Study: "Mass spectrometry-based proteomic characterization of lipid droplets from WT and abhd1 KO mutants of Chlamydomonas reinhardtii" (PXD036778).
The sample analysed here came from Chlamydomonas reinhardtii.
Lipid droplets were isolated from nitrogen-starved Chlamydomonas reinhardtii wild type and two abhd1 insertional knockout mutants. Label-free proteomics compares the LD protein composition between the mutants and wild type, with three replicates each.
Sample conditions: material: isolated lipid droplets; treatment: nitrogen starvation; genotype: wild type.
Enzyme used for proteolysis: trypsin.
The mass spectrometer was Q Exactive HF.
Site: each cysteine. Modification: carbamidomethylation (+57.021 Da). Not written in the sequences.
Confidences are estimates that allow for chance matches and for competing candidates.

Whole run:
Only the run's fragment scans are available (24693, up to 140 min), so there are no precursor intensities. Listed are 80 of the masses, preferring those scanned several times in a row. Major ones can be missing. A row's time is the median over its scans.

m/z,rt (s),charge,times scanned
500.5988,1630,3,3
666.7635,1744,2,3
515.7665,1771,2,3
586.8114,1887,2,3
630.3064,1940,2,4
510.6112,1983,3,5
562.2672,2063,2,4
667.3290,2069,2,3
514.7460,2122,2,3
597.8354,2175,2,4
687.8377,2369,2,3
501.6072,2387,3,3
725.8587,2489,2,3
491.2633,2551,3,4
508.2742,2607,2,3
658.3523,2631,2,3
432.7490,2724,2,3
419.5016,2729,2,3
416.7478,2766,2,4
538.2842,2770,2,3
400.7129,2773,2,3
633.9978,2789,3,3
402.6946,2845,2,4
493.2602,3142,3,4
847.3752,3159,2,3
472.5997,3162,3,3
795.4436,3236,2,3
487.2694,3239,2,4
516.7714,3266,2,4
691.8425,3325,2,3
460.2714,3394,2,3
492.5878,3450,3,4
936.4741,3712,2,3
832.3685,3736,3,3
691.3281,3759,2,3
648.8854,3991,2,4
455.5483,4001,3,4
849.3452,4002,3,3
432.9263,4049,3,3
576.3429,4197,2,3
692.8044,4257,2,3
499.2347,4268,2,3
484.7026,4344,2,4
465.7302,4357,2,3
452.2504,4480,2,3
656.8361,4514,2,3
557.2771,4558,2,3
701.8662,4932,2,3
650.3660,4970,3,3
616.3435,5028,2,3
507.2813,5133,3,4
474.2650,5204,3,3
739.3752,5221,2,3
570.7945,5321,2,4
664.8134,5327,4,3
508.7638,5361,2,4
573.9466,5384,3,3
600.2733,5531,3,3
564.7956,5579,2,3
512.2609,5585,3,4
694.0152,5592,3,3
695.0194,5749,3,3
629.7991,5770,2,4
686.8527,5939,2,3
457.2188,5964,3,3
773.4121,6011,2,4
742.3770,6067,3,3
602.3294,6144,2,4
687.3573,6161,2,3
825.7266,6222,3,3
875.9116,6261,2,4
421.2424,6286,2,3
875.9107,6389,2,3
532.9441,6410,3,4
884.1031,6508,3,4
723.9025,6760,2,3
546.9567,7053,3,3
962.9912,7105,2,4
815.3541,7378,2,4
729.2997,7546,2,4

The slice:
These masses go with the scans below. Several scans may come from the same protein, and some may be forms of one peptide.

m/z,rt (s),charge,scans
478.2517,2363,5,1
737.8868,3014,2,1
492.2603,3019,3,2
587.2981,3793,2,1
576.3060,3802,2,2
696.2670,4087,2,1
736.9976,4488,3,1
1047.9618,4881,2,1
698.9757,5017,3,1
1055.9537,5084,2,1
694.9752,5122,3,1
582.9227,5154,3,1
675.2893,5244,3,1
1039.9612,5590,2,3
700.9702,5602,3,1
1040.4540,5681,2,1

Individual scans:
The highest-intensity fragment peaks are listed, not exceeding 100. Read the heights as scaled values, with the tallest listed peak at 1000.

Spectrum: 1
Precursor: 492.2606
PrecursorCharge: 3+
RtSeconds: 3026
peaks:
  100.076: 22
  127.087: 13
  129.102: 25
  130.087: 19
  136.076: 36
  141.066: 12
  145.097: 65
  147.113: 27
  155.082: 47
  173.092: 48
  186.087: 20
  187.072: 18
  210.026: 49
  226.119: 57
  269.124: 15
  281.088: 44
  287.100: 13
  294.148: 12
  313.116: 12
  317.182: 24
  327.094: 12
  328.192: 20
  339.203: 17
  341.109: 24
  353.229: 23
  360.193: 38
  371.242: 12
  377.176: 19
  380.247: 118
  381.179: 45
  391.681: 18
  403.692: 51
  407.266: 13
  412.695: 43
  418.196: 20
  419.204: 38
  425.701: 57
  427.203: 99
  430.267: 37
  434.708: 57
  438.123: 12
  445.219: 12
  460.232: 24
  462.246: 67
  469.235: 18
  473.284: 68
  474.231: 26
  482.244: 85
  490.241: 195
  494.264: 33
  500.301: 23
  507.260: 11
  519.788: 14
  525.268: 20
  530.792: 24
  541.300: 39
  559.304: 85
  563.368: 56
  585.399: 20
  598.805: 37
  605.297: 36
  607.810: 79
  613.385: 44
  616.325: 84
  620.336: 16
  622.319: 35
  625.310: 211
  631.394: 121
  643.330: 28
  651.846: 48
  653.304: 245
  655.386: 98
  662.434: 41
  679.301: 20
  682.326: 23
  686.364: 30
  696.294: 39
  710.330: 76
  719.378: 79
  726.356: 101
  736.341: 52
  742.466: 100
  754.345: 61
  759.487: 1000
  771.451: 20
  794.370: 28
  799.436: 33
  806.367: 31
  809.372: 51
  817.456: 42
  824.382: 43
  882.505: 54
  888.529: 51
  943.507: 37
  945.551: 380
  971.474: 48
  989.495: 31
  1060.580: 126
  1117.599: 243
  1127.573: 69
Identified fragments: y1 = 147.113; y3 = 407.266; y4 = 563.368; y5 = 662.434; y6 = 759.487; y6++ = 380.247; y7 = 888.529; y8 = 945.551; y8++ = 473.284; y9 = 1060.580; y9++ = 530.792; y10 = 1117.599; y10++ = 559.304; y11++ = 616.325; y12++ = 651.846; b2 = 173.092; y1-H2O = 129.102; y1-NH3 = 130.087; y6-NH3 = 742.466; y11-NH3++ = 607.810; y12-NH3++ = 643.330; b2-H2O = 155.082; b3-H2O = 226.119; a2 = 145.097; internal AN = 186.087; internal GE = 187.072; internal NGD = 287.100; internal PVR = 353.229; internal PVRF = 500.301; internal PVRFL = 613.385
Sequences that fit:
1) ATANGDGEPVRFLK: 0.99
From: Glycoside hydrolase (CHLRE_03g171050v5, A0A2K3DX29)
Apparently also in the isolation window: RDFAYTPQISM(+15.99)K, 3+, precursor 491.58. Ions: y2 = 294.148; y3 = 381.179; b3 = 419.204; b4 = 490.241; y4 = 494.264; y5 = 622.319; b5 = 653.304; y6 = 719.378

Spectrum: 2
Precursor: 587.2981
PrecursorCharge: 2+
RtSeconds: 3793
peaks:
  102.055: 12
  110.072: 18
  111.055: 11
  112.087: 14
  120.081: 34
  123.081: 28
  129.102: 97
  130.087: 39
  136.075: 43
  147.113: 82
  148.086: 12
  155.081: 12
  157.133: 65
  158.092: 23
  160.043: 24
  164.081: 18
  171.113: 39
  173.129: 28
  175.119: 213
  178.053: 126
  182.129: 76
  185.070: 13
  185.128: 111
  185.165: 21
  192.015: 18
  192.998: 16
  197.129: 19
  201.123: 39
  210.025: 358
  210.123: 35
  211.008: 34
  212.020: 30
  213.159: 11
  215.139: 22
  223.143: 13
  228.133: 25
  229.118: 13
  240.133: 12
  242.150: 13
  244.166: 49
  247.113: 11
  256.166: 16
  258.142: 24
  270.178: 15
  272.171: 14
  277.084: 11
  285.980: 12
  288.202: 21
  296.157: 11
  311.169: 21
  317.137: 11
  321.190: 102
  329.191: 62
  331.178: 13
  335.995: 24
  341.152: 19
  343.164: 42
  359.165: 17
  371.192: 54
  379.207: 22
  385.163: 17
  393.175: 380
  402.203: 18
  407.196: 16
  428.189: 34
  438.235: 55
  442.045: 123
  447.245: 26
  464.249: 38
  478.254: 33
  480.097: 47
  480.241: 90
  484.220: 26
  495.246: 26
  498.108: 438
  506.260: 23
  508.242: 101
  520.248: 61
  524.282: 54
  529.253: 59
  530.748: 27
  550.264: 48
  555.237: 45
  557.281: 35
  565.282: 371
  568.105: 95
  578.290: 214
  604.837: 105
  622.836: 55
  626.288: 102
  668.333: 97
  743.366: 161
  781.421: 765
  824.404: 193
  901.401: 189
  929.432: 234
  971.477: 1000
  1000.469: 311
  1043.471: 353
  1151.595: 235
Identified fragments: y1 = 175.119; y4 = 524.282; y6 = 668.333; y7 = 781.421; b2 = 185.128; b3 = 256.166; b4 = 393.175; b5 = 506.260; y1-NH3 = 158.092; y8-NH3 = 901.401; y10-NH3 = 1043.471; a2 = 157.133; precursor-H2O++ = 578.290; imm R-NH3 = 112.087; imm F = 120.081
Sequences that fit:
1) LAADIGSTTFR plus a sodium ion in place of a proton (+21.982 Da), site not determined: 0.90
From: Glycoside hydrolase (CHLRE_03g171050v5, A0A2K3DX29)

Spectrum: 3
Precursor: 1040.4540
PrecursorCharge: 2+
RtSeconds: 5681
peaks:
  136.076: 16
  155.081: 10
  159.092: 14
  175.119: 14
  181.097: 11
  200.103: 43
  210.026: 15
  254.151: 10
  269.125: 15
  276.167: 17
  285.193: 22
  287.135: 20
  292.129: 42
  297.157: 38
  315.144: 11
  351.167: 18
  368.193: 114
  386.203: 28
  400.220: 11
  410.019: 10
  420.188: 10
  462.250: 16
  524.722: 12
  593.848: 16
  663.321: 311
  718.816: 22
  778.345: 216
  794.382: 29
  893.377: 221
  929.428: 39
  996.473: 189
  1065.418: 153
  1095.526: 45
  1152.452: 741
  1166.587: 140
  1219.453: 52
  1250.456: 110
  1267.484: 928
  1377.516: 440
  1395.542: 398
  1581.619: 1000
Identified fragments: y1 = 175.119; y2 = 276.167; y3 = 462.250; y5 = 663.321; y6 = 778.345; y7 = 893.377; y9 = 1065.418; y10 = 1152.452; y11 = 1267.484; y12 = 1395.542; y13 = 1581.619; b3 = 200.103; b5 = 400.220; y11-NH3 = 1250.456; internal WQ = 315.144; imm W = 159.092
Sequences that fit:
1) GAAISVWQN(+0.98)SGDDDSNWTR: 0.95
From: Glycoside hydrolase (CHLRE_03g171050v5, A0A2K3DX29)

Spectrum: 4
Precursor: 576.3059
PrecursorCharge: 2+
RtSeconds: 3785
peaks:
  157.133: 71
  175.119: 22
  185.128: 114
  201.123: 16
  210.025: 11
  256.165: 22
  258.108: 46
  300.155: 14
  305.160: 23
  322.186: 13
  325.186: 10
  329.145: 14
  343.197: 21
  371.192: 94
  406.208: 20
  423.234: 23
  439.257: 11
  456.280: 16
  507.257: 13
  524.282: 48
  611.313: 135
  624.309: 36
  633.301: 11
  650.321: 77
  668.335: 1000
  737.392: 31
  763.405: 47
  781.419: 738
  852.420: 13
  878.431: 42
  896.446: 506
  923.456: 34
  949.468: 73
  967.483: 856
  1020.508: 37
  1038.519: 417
Relative to scan 2, this peptide measures about 21.98 Da lighter. Shared peaks include that scan's b2, b3, y1, y4, y6 and y7. Shifted by that mass: that scan's b4 to 371.192.
Identified fragments: y1 = 175.119; y2 = 322.186; y3 = 423.234; y4 = 524.282; y5 = 611.313; y6 = 668.335; y7 = 781.419; y8 = 896.446; y9 = 967.483; y10 = 1038.519; b2 = 185.128; b3 = 256.165; b4 = 371.192; y2-NH3 = 305.160; y3-NH3 = 406.208; y4-NH3 = 507.257; y6-H2O = 650.321; y7-H2O = 763.405; y8-H2O = 878.431; y9-H2O = 949.468; y10-H2O = 1020.508; a2 = 157.133; a4 = 343.197; internal AAD = 258.108; internal ADI = 300.155
Sequences that fit:
1) LAADIGSTTFR: 0.99
From: Glycoside hydrolase (CHLRE_03g171050v5, A0A2K3DX29)

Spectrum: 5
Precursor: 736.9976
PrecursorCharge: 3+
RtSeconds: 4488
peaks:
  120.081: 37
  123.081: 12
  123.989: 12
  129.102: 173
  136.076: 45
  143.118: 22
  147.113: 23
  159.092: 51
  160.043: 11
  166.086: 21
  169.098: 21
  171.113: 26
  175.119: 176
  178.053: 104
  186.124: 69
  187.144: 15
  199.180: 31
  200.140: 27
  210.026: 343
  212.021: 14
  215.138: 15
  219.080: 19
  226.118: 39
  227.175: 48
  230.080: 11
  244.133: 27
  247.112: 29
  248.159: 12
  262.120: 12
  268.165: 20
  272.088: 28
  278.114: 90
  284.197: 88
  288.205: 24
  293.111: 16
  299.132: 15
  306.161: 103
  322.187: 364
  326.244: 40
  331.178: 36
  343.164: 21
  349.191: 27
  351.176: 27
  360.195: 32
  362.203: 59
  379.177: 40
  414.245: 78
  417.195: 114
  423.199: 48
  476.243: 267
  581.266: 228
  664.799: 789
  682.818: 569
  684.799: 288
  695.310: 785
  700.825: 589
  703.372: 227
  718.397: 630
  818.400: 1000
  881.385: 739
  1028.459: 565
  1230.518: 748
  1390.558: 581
Identified fragments: y1 = 175.119; y4 = 581.266; y5 = 695.310; y6 = 881.385; y7 = 1028.459; y9 = 1230.518; y10 = 1390.558; b2 = 186.124; b3 = 349.191; b11++ = 664.799; b2-NH3 = 169.098; b3-H2O = 331.178; internal YN = 278.114; internal YE = 293.111; internal NID = 343.164; imm F = 120.081; imm Y = 136.076; imm W = 159.092
Sequences that fit:
1) GKYNIDKCSDFWNNYER: 0.99
From: Glycoside hydrolase (CHLRE_03g171050v5, A0A2K3DX29)

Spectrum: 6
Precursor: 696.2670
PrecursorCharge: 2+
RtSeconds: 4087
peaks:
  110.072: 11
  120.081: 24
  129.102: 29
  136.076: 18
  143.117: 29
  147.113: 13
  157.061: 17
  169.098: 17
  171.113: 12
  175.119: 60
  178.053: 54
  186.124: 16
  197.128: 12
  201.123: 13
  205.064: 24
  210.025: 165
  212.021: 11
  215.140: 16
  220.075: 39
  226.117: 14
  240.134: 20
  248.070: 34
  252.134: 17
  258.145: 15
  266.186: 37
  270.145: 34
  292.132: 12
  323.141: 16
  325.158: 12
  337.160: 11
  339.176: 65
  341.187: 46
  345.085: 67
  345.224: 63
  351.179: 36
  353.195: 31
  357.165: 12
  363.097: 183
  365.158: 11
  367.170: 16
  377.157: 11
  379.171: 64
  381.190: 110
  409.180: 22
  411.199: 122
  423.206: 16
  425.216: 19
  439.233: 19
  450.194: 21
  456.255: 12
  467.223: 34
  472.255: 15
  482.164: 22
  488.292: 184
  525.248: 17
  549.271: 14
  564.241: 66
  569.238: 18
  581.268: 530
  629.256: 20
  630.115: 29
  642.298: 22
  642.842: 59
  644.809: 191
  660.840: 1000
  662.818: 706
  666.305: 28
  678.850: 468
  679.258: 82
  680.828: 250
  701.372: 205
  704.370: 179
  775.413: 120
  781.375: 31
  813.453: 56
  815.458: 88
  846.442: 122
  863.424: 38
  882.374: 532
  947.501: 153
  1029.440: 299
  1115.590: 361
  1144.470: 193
Identified fragments: y1 = 175.119; y3 = 467.223; y4 = 581.268; y6 = 882.374; y7 = 1029.440; y8 = 1144.470; b2 = 248.070; b3 = 363.097; y3-NH3 = 450.194; y4-NH3 = 564.241; b3-H2O = 345.085; a2 = 220.075; imm F = 120.081; imm Y = 136.076
Sequences that fit:
1) CSDFWN(+0.98)NYER: 0.99
From: Glycoside hydrolase (CHLRE_03g171050v5, A0A2K3DX29)

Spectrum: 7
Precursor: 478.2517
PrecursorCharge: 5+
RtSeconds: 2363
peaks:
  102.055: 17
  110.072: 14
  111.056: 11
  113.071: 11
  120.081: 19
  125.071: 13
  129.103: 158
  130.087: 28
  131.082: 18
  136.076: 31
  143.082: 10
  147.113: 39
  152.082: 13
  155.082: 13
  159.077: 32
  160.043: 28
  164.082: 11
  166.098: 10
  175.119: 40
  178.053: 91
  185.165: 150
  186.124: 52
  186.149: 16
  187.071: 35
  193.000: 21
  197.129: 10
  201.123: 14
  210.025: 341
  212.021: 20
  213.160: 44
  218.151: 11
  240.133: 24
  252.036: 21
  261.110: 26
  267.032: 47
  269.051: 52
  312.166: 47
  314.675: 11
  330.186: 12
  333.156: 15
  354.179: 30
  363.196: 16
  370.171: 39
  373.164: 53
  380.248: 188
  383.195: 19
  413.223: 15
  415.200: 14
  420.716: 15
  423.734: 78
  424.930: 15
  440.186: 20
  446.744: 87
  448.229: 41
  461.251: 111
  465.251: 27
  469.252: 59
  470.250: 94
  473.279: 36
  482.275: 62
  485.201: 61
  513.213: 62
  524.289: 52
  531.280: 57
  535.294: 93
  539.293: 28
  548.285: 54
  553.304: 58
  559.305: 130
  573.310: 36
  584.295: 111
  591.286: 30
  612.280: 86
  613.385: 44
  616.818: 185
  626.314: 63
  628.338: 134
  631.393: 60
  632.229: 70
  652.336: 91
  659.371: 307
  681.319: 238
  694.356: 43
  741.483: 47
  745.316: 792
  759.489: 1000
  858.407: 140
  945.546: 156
Compared with scan 1, this peptide measures about 912.46 Da heavier. Shared peaks include scan 1's y1, y6, y6++, y8, y8++ and y10++.
Identified fragments: y1 = 147.113; y6 = 759.489; y6++ = 380.248; y8 = 945.546; y8++ = 473.279; y10++ = 559.305; y11++ = 616.818; y12++ = 652.336; b2 = 159.077; y1-H2O = 129.103; y1-NH3 = 130.087; a2 = 131.082; internal PAA = 240.133; internal PAAN = 354.179; internal GEPV = 383.195; internal EPVR = 482.275; internal PVRFL = 613.385; imm E = 102.055; imm F = 120.081
Sequences that fit:
1) TGSGKPAANKATAN(+0.98)GDGEPVRFLK: 0.90
From: Glycoside hydrolase (CHLRE_03g171050v5, A0A2K3DX29)

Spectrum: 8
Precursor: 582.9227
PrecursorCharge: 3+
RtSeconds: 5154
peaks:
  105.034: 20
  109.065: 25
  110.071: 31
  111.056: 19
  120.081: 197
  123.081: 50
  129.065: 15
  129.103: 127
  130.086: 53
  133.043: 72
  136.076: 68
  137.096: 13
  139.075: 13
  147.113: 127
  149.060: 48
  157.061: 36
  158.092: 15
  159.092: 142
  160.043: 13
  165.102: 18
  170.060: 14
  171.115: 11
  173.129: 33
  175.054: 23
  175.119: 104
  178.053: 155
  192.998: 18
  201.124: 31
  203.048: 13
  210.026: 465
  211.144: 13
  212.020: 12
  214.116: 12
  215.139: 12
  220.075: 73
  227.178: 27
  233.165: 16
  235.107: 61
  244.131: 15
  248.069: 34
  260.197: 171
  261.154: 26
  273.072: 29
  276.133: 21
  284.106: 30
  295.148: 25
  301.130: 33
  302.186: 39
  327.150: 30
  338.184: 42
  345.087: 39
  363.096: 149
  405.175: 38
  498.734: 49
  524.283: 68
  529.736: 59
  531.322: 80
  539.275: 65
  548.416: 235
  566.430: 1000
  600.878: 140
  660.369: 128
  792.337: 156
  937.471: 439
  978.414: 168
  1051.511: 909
Identified fragments: y1 = 147.113; y2 = 260.197; y4 = 531.322; y5 = 660.369; y7 = 937.471; y8 = 1051.511; b2 = 248.069; b3 = 363.096; y1-H2O = 129.103; y1-NH3 = 130.086; b3-H2O = 345.087; a1 = 133.043; a2 = 220.075; internal WN = 301.130; imm F = 120.081; imm Y = 136.076; imm W = 159.092
Sequences that fit:
1) CSDFWNNYERDIK: 0.99
From: Glycoside hydrolase (CHLRE_03g171050v5, A0A2K3DX29)

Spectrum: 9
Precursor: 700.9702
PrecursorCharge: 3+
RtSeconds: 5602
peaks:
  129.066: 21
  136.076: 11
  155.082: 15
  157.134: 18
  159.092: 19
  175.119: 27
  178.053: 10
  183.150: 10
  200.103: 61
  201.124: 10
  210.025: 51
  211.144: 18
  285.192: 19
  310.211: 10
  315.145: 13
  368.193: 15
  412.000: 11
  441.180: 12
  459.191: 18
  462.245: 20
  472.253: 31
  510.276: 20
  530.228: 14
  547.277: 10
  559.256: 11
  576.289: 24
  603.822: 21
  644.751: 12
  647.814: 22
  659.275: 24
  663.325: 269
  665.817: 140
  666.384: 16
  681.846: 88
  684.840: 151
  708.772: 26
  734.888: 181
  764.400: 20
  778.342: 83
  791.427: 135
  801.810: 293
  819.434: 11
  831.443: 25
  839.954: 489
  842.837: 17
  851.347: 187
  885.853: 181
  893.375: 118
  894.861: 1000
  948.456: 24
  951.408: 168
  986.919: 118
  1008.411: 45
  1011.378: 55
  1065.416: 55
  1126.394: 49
Identified fragments: no ion series assigned
Sequences that fit: not identified

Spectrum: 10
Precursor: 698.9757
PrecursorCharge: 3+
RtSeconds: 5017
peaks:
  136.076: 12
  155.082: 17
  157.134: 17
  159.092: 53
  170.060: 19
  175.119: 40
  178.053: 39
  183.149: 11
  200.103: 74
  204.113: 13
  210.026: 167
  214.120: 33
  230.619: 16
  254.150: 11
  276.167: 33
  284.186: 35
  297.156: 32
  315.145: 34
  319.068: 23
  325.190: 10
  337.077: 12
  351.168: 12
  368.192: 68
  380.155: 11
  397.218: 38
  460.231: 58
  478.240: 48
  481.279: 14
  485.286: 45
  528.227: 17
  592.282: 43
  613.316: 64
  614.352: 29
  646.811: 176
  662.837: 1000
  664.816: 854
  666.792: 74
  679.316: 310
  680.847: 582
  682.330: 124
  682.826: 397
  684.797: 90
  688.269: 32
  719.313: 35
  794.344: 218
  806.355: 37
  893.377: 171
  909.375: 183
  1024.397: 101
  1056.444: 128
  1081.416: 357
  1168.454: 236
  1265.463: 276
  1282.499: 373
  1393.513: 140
Relative to scan 3, the neutral mass is about 15.01 Da heavier. Shared peaks include that scan's b3, y1 and y2. Moved by the same mass: scan 3's y11 to 1282.499.
Identified fragments: y1 = 175.119; y2 = 276.167; y3 = 478.240; y4 = 592.282; y5 = 679.316; y6 = 794.344; y7 = 909.375; y8 = 1024.397; y9 = 1081.416; y10 = 1168.454; y11 = 1282.499; b3 = 200.103; y3-H2O = 460.231; y3-H2O++ = 230.619; y11-NH3 = 1265.463; y12-NH3 = 1393.513; b6-H2O = 481.279; imm W = 159.092
Sequences that fit:
1) GAAISVWQNSGDDDSNW(+15.99)TR: 0.90
From: Glycoside hydrolase (CHLRE_03g171050v5, A0A2K3DX29)

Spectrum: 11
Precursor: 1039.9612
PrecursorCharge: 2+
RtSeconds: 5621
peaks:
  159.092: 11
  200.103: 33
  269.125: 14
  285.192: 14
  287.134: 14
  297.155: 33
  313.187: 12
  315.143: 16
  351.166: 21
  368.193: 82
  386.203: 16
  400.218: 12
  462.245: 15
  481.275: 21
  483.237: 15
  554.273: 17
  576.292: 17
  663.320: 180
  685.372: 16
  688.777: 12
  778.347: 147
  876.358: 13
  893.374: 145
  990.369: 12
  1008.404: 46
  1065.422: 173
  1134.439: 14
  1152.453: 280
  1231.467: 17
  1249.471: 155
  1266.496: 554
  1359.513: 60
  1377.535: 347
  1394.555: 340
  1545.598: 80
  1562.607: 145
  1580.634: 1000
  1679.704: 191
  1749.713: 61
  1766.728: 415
Compared with scan 3, this peptide measures about 0.99 Da lighter. The peaks in common include that scan's b3, b5, y3, y5, y6, y7, y9 and y10. Moved by the same mass: scan 3's y11 to 1266.496, y12 to 1394.555, y13 to 1580.634.
Identified fragments: y3 = 462.245; y4 = 576.292; y5 = 663.320; y6 = 778.347; y7 = 893.374; y8 = 1008.404; y9 = 1065.422; y10 = 1152.453; y11 = 1266.496; y12 = 1394.555; y13 = 1580.634; y14 = 1679.704; y15 = 1766.728; b3 = 200.103; b4 = 313.187; b5 = 400.218; b7 = 685.372; y10-H2O = 1134.439; y11-NH3 = 1249.471; y12-NH3 = 1377.535; y12-H2O++ = 688.777; y15-NH3 = 1749.713; b6-H2O = 481.275; a4 = 285.192; internal WQ = 315.143; imm W = 159.092
Sequences that fit:
1) GAAISVWQNSGDDDSNWTR: 0.99
From: Glycoside hydrolase (CHLRE_03g171050v5, A0A2K3DX29)

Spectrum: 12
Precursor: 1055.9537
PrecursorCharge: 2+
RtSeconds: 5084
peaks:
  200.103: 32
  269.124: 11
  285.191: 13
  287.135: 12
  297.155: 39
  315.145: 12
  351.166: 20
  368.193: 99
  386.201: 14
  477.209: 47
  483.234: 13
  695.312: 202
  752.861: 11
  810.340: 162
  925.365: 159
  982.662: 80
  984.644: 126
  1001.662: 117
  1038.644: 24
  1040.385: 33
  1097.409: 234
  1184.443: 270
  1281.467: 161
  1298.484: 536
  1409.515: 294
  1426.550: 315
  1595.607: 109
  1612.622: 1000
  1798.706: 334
Relative to scan 11, the neutral mass is about 31.99 Da heavier. Recurring here: that scan's b3. Moved by the same mass: scan 11's y5 to 695.312, y6 to 810.340, y7 to 925.365, y8 to 1040.385, y9 to 1097.409.
Identified fragments: y5 = 695.312; y6 = 810.340; y7 = 925.365; y8 = 1040.385; y9 = 1097.409; y10 = 1184.443; y11 = 1298.484; y12 = 1426.550; y13 = 1612.622; y15 = 1798.706; b3 = 200.103; y3-NH3 = 477.209; y11-NH3 = 1281.467; y12-NH3 = 1409.515; y13-NH3 = 1595.607; internal WQ = 315.145
Sequences that fit:
1) GAAISVWQNSGDDDSNW(+31.99)TR: 0.85
From: Glycoside hydrolase (CHLRE_03g171050v5, A0A2K3DX29)

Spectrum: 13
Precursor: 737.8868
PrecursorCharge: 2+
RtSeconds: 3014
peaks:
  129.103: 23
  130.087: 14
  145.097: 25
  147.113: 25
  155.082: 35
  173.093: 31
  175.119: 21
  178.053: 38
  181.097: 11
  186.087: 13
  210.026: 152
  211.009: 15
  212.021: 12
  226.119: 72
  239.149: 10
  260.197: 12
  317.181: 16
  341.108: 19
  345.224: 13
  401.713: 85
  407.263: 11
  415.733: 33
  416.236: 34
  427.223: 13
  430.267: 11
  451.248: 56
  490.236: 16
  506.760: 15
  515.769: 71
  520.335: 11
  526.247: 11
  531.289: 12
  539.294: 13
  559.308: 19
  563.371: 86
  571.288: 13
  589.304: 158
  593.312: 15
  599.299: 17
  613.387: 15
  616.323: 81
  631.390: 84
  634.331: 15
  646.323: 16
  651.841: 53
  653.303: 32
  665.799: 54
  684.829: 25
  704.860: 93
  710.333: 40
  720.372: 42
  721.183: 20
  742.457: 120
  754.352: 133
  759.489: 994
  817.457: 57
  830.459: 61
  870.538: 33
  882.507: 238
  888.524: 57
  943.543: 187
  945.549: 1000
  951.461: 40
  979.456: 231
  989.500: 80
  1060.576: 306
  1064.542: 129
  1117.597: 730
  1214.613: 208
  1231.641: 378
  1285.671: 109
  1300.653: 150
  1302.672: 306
Same neutral mass as scan 1, at another charge and at about the same time. The peaks in common include that scan's y6, y7, y8, y9, y10, y10++, y11++ and y12++.
Identified fragments: y1 = 147.113; y2 = 260.197; y3 = 407.263; y4 = 563.371; y6 = 759.489; y7 = 888.524; y8 = 945.549; y9 = 1060.576; y10 = 1117.597; y10++ = 559.308; y11 = 1231.641; y11++ = 616.323; y12 = 1302.672; y12++ = 651.841; b2 = 173.093; y1-H2O = 129.103; y1-NH3 = 130.087; y6-NH3 = 742.457; y11-NH3 = 1214.613; y12-NH3 = 1285.671; b2-H2O = 155.082; b3-H2O = 226.119; b11-NH3++ = 526.247; a2 = 145.097; internal AN = 186.087
Sequences that fit:
1) ATANGDGEPVRFLK: 0.99
From: Glycoside hydrolase (CHLRE_03g171050v5, A0A2K3DX29)

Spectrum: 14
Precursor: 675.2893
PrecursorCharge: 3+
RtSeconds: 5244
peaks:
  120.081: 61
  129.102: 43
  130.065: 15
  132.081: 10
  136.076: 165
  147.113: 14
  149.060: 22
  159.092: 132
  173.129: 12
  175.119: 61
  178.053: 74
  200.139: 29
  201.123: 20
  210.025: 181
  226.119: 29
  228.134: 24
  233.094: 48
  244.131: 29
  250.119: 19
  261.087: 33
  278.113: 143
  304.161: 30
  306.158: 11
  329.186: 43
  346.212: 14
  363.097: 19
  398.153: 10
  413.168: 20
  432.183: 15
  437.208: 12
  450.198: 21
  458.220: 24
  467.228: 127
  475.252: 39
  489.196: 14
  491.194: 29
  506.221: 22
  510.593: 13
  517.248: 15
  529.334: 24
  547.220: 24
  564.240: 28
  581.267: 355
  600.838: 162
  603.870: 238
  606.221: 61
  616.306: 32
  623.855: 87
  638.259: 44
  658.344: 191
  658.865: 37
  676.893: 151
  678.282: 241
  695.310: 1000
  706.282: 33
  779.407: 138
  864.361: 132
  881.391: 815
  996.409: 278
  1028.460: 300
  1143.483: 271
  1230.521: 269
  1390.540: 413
Against scan 5, this peptide measures about 185.12 Da lighter. Shared peaks include scan 5's y1, y4, y5, y7, y9 and y10.
Identified fragments: y1 = 175.119; y2 = 304.161; y3 = 467.228; y4 = 581.267; y5 = 695.310; y7 = 1028.460; y9 = 1230.521; y10 = 1390.540; b2 = 278.113; b4 = 506.221; b7 = 881.391; b8 = 996.409; b9 = 1143.483; y3-NH3 = 450.198; y4-NH3 = 564.240; y5-NH3 = 678.282; b2-NH3 = 261.087; b4-NH3 = 489.196; b5-H2O = 616.306; b7-NH3 = 864.361; b7-H2O++ = 432.183; a2 = 250.119; internal NI-CO = 200.139; internal NI = 228.134; internal DK = 244.131; internal CSD = 363.097; internal DKCS = 491.194; imm F = 120.081; imm Y = 136.076; imm W = 159.092
Sequences that fit:
1) YNIDKCSDFWNNYER: 0.99
From: Glycoside hydrolase (CHLRE_03g171050v5, A0A2K3DX29)

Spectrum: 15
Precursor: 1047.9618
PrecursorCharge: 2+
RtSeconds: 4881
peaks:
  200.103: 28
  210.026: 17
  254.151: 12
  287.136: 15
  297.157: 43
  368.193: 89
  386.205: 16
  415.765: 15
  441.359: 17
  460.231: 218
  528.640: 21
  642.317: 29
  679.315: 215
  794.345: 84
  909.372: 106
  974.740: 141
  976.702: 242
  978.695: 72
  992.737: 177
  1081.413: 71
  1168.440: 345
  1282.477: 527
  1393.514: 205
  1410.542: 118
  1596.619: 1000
The same neutral mass as scan 10, at another charge, but 2 min earlier. Shared peaks include that scan's b3, y5, y6, y7, y9, y10 and y11.
Identified fragments: y5 = 679.315; y6 = 794.345; y7 = 909.372; y9 = 1081.413; y10 = 1168.440; y11 = 1282.477; y12 = 1410.542; y13 = 1596.619; b3 = 200.103; y3-H2O = 460.231; y12-NH3 = 1393.514
Sequences that fit:
1) GAAISVWQNSGDDDSNW(+15.99)TR: 0.70
From: Glycoside hydrolase (CHLRE_03g171050v5, A0A2K3DX29), if the peptide is right

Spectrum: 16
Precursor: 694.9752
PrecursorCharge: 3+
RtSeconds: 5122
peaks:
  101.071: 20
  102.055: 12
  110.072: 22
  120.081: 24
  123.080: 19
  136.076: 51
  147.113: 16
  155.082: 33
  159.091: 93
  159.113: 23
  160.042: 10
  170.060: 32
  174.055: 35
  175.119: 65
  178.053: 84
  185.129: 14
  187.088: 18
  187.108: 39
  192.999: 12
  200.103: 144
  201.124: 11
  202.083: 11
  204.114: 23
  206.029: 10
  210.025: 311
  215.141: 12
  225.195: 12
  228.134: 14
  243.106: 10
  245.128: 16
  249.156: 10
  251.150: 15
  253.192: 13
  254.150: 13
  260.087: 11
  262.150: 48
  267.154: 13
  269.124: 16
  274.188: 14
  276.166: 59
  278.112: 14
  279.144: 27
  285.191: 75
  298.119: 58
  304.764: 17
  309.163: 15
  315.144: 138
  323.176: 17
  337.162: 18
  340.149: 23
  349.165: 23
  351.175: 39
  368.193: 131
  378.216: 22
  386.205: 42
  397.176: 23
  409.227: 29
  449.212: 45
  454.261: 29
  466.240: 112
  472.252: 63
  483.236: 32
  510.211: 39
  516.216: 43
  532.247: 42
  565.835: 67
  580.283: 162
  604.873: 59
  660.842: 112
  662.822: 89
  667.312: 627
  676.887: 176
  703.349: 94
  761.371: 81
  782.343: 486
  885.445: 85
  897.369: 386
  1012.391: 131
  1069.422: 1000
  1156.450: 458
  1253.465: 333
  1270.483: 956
Compared with scan 11, this peptide measures about 4.00 Da heavier. Recurring here: that scan's b3. Moved by the same mass: that scan's y3 to 466.240, y4 to 580.283, y5 to 667.312, y6 to 782.343, y7 to 897.369.
Identified fragments: y1 = 175.119; y2 = 276.166; y3 = 466.240; y4 = 580.283; y5 = 667.312; y6 = 782.343; y7 = 897.369; y8 = 1012.391; y9 = 1069.422; y10 = 1156.450; y11 = 1270.483; b3 = 200.103; y3-NH3 = 449.212; y11-NH3 = 1253.465; a2 = 101.071; internal SV-CO = 159.113; internal AI = 185.129; internal SV = 187.108; internal IS = 201.124; internal NS = 202.083; internal QN = 243.106; internal SGD = 260.087; internal WQ = 315.144; internal WQNS = 516.216; imm W = 159.091
Sequences that fit:
1) GAAISVWQNSGDDDSNW(+3.99)TR: 0.90
From: Glycoside hydrolase (CHLRE_03g171050v5, A0A2K3DX29)

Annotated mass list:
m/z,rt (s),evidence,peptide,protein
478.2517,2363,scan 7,TGSGKPAANKATAN(+0.98)GDGEPVRFLK,Glycoside hydrolase (A0A2K3DX29)
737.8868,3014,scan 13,ATANGDGEPVRFLK,Glycoside hydrolase (A0A2K3DX29)
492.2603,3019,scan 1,ATANGDGEPVRFLK,Glycoside hydrolase (A0A2K3DX29)
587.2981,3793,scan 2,"LAADIGSTTFR and a sodium ion in place of a proton (+21.982 Da), position not fixed by the fragments",Glycoside hydrolase (A0A2K3DX29)
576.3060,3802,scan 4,LAADIGSTTFR,Glycoside hydrolase (A0A2K3DX29)
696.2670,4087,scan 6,CSDFWN(+0.98)NYER,Glycoside hydrolase (A0A2K3DX29)
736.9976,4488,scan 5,GKYNIDKCSDFWNNYER,Glycoside hydrolase (A0A2K3DX29)
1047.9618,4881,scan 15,GAAISVWQNSGDDDSNW(+15.99)TR (uncertain),"Glycoside hydrolase (A0A2K3DX29), if the peptide is right"
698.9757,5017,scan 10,GAAISVWQNSGDDDSNW(+15.99)TR,Glycoside hydrolase (A0A2K3DX29)
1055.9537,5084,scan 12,GAAISVWQNSGDDDSNW(+31.99)TR,Glycoside hydrolase (A0A2K3DX29)
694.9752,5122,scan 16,GAAISVWQNSGDDDSNW(+3.99)TR,Glycoside hydrolase (A0A2K3DX29)
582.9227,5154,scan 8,CSDFWNNYERDIK,Glycoside hydrolase (A0A2K3DX29)
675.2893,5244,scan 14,YNIDKCSDFWNNYER,Glycoside hydrolase (A0A2K3DX29)
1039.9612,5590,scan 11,GAAISVWQNSGDDDSNWTR,Glycoside hydrolase (A0A2K3DX29)
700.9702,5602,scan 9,unlabelled,-
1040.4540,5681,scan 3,GAAISVWQN(+0.98)SGDDDSNWTR,Glycoside hydrolase (A0A2K3DX29)

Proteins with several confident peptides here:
- Scans 1, 2, 3, 4, 5, 6, 7, 8, 10, 11, 12, 13, 14 and 16: 8 peptides of Glycoside hydrolase (CHLRE_03g171050v5, A0A2K3DX29). These scans cover residues 2-44 and 62-92 of its 508 residues. Scan 15 may belong here too.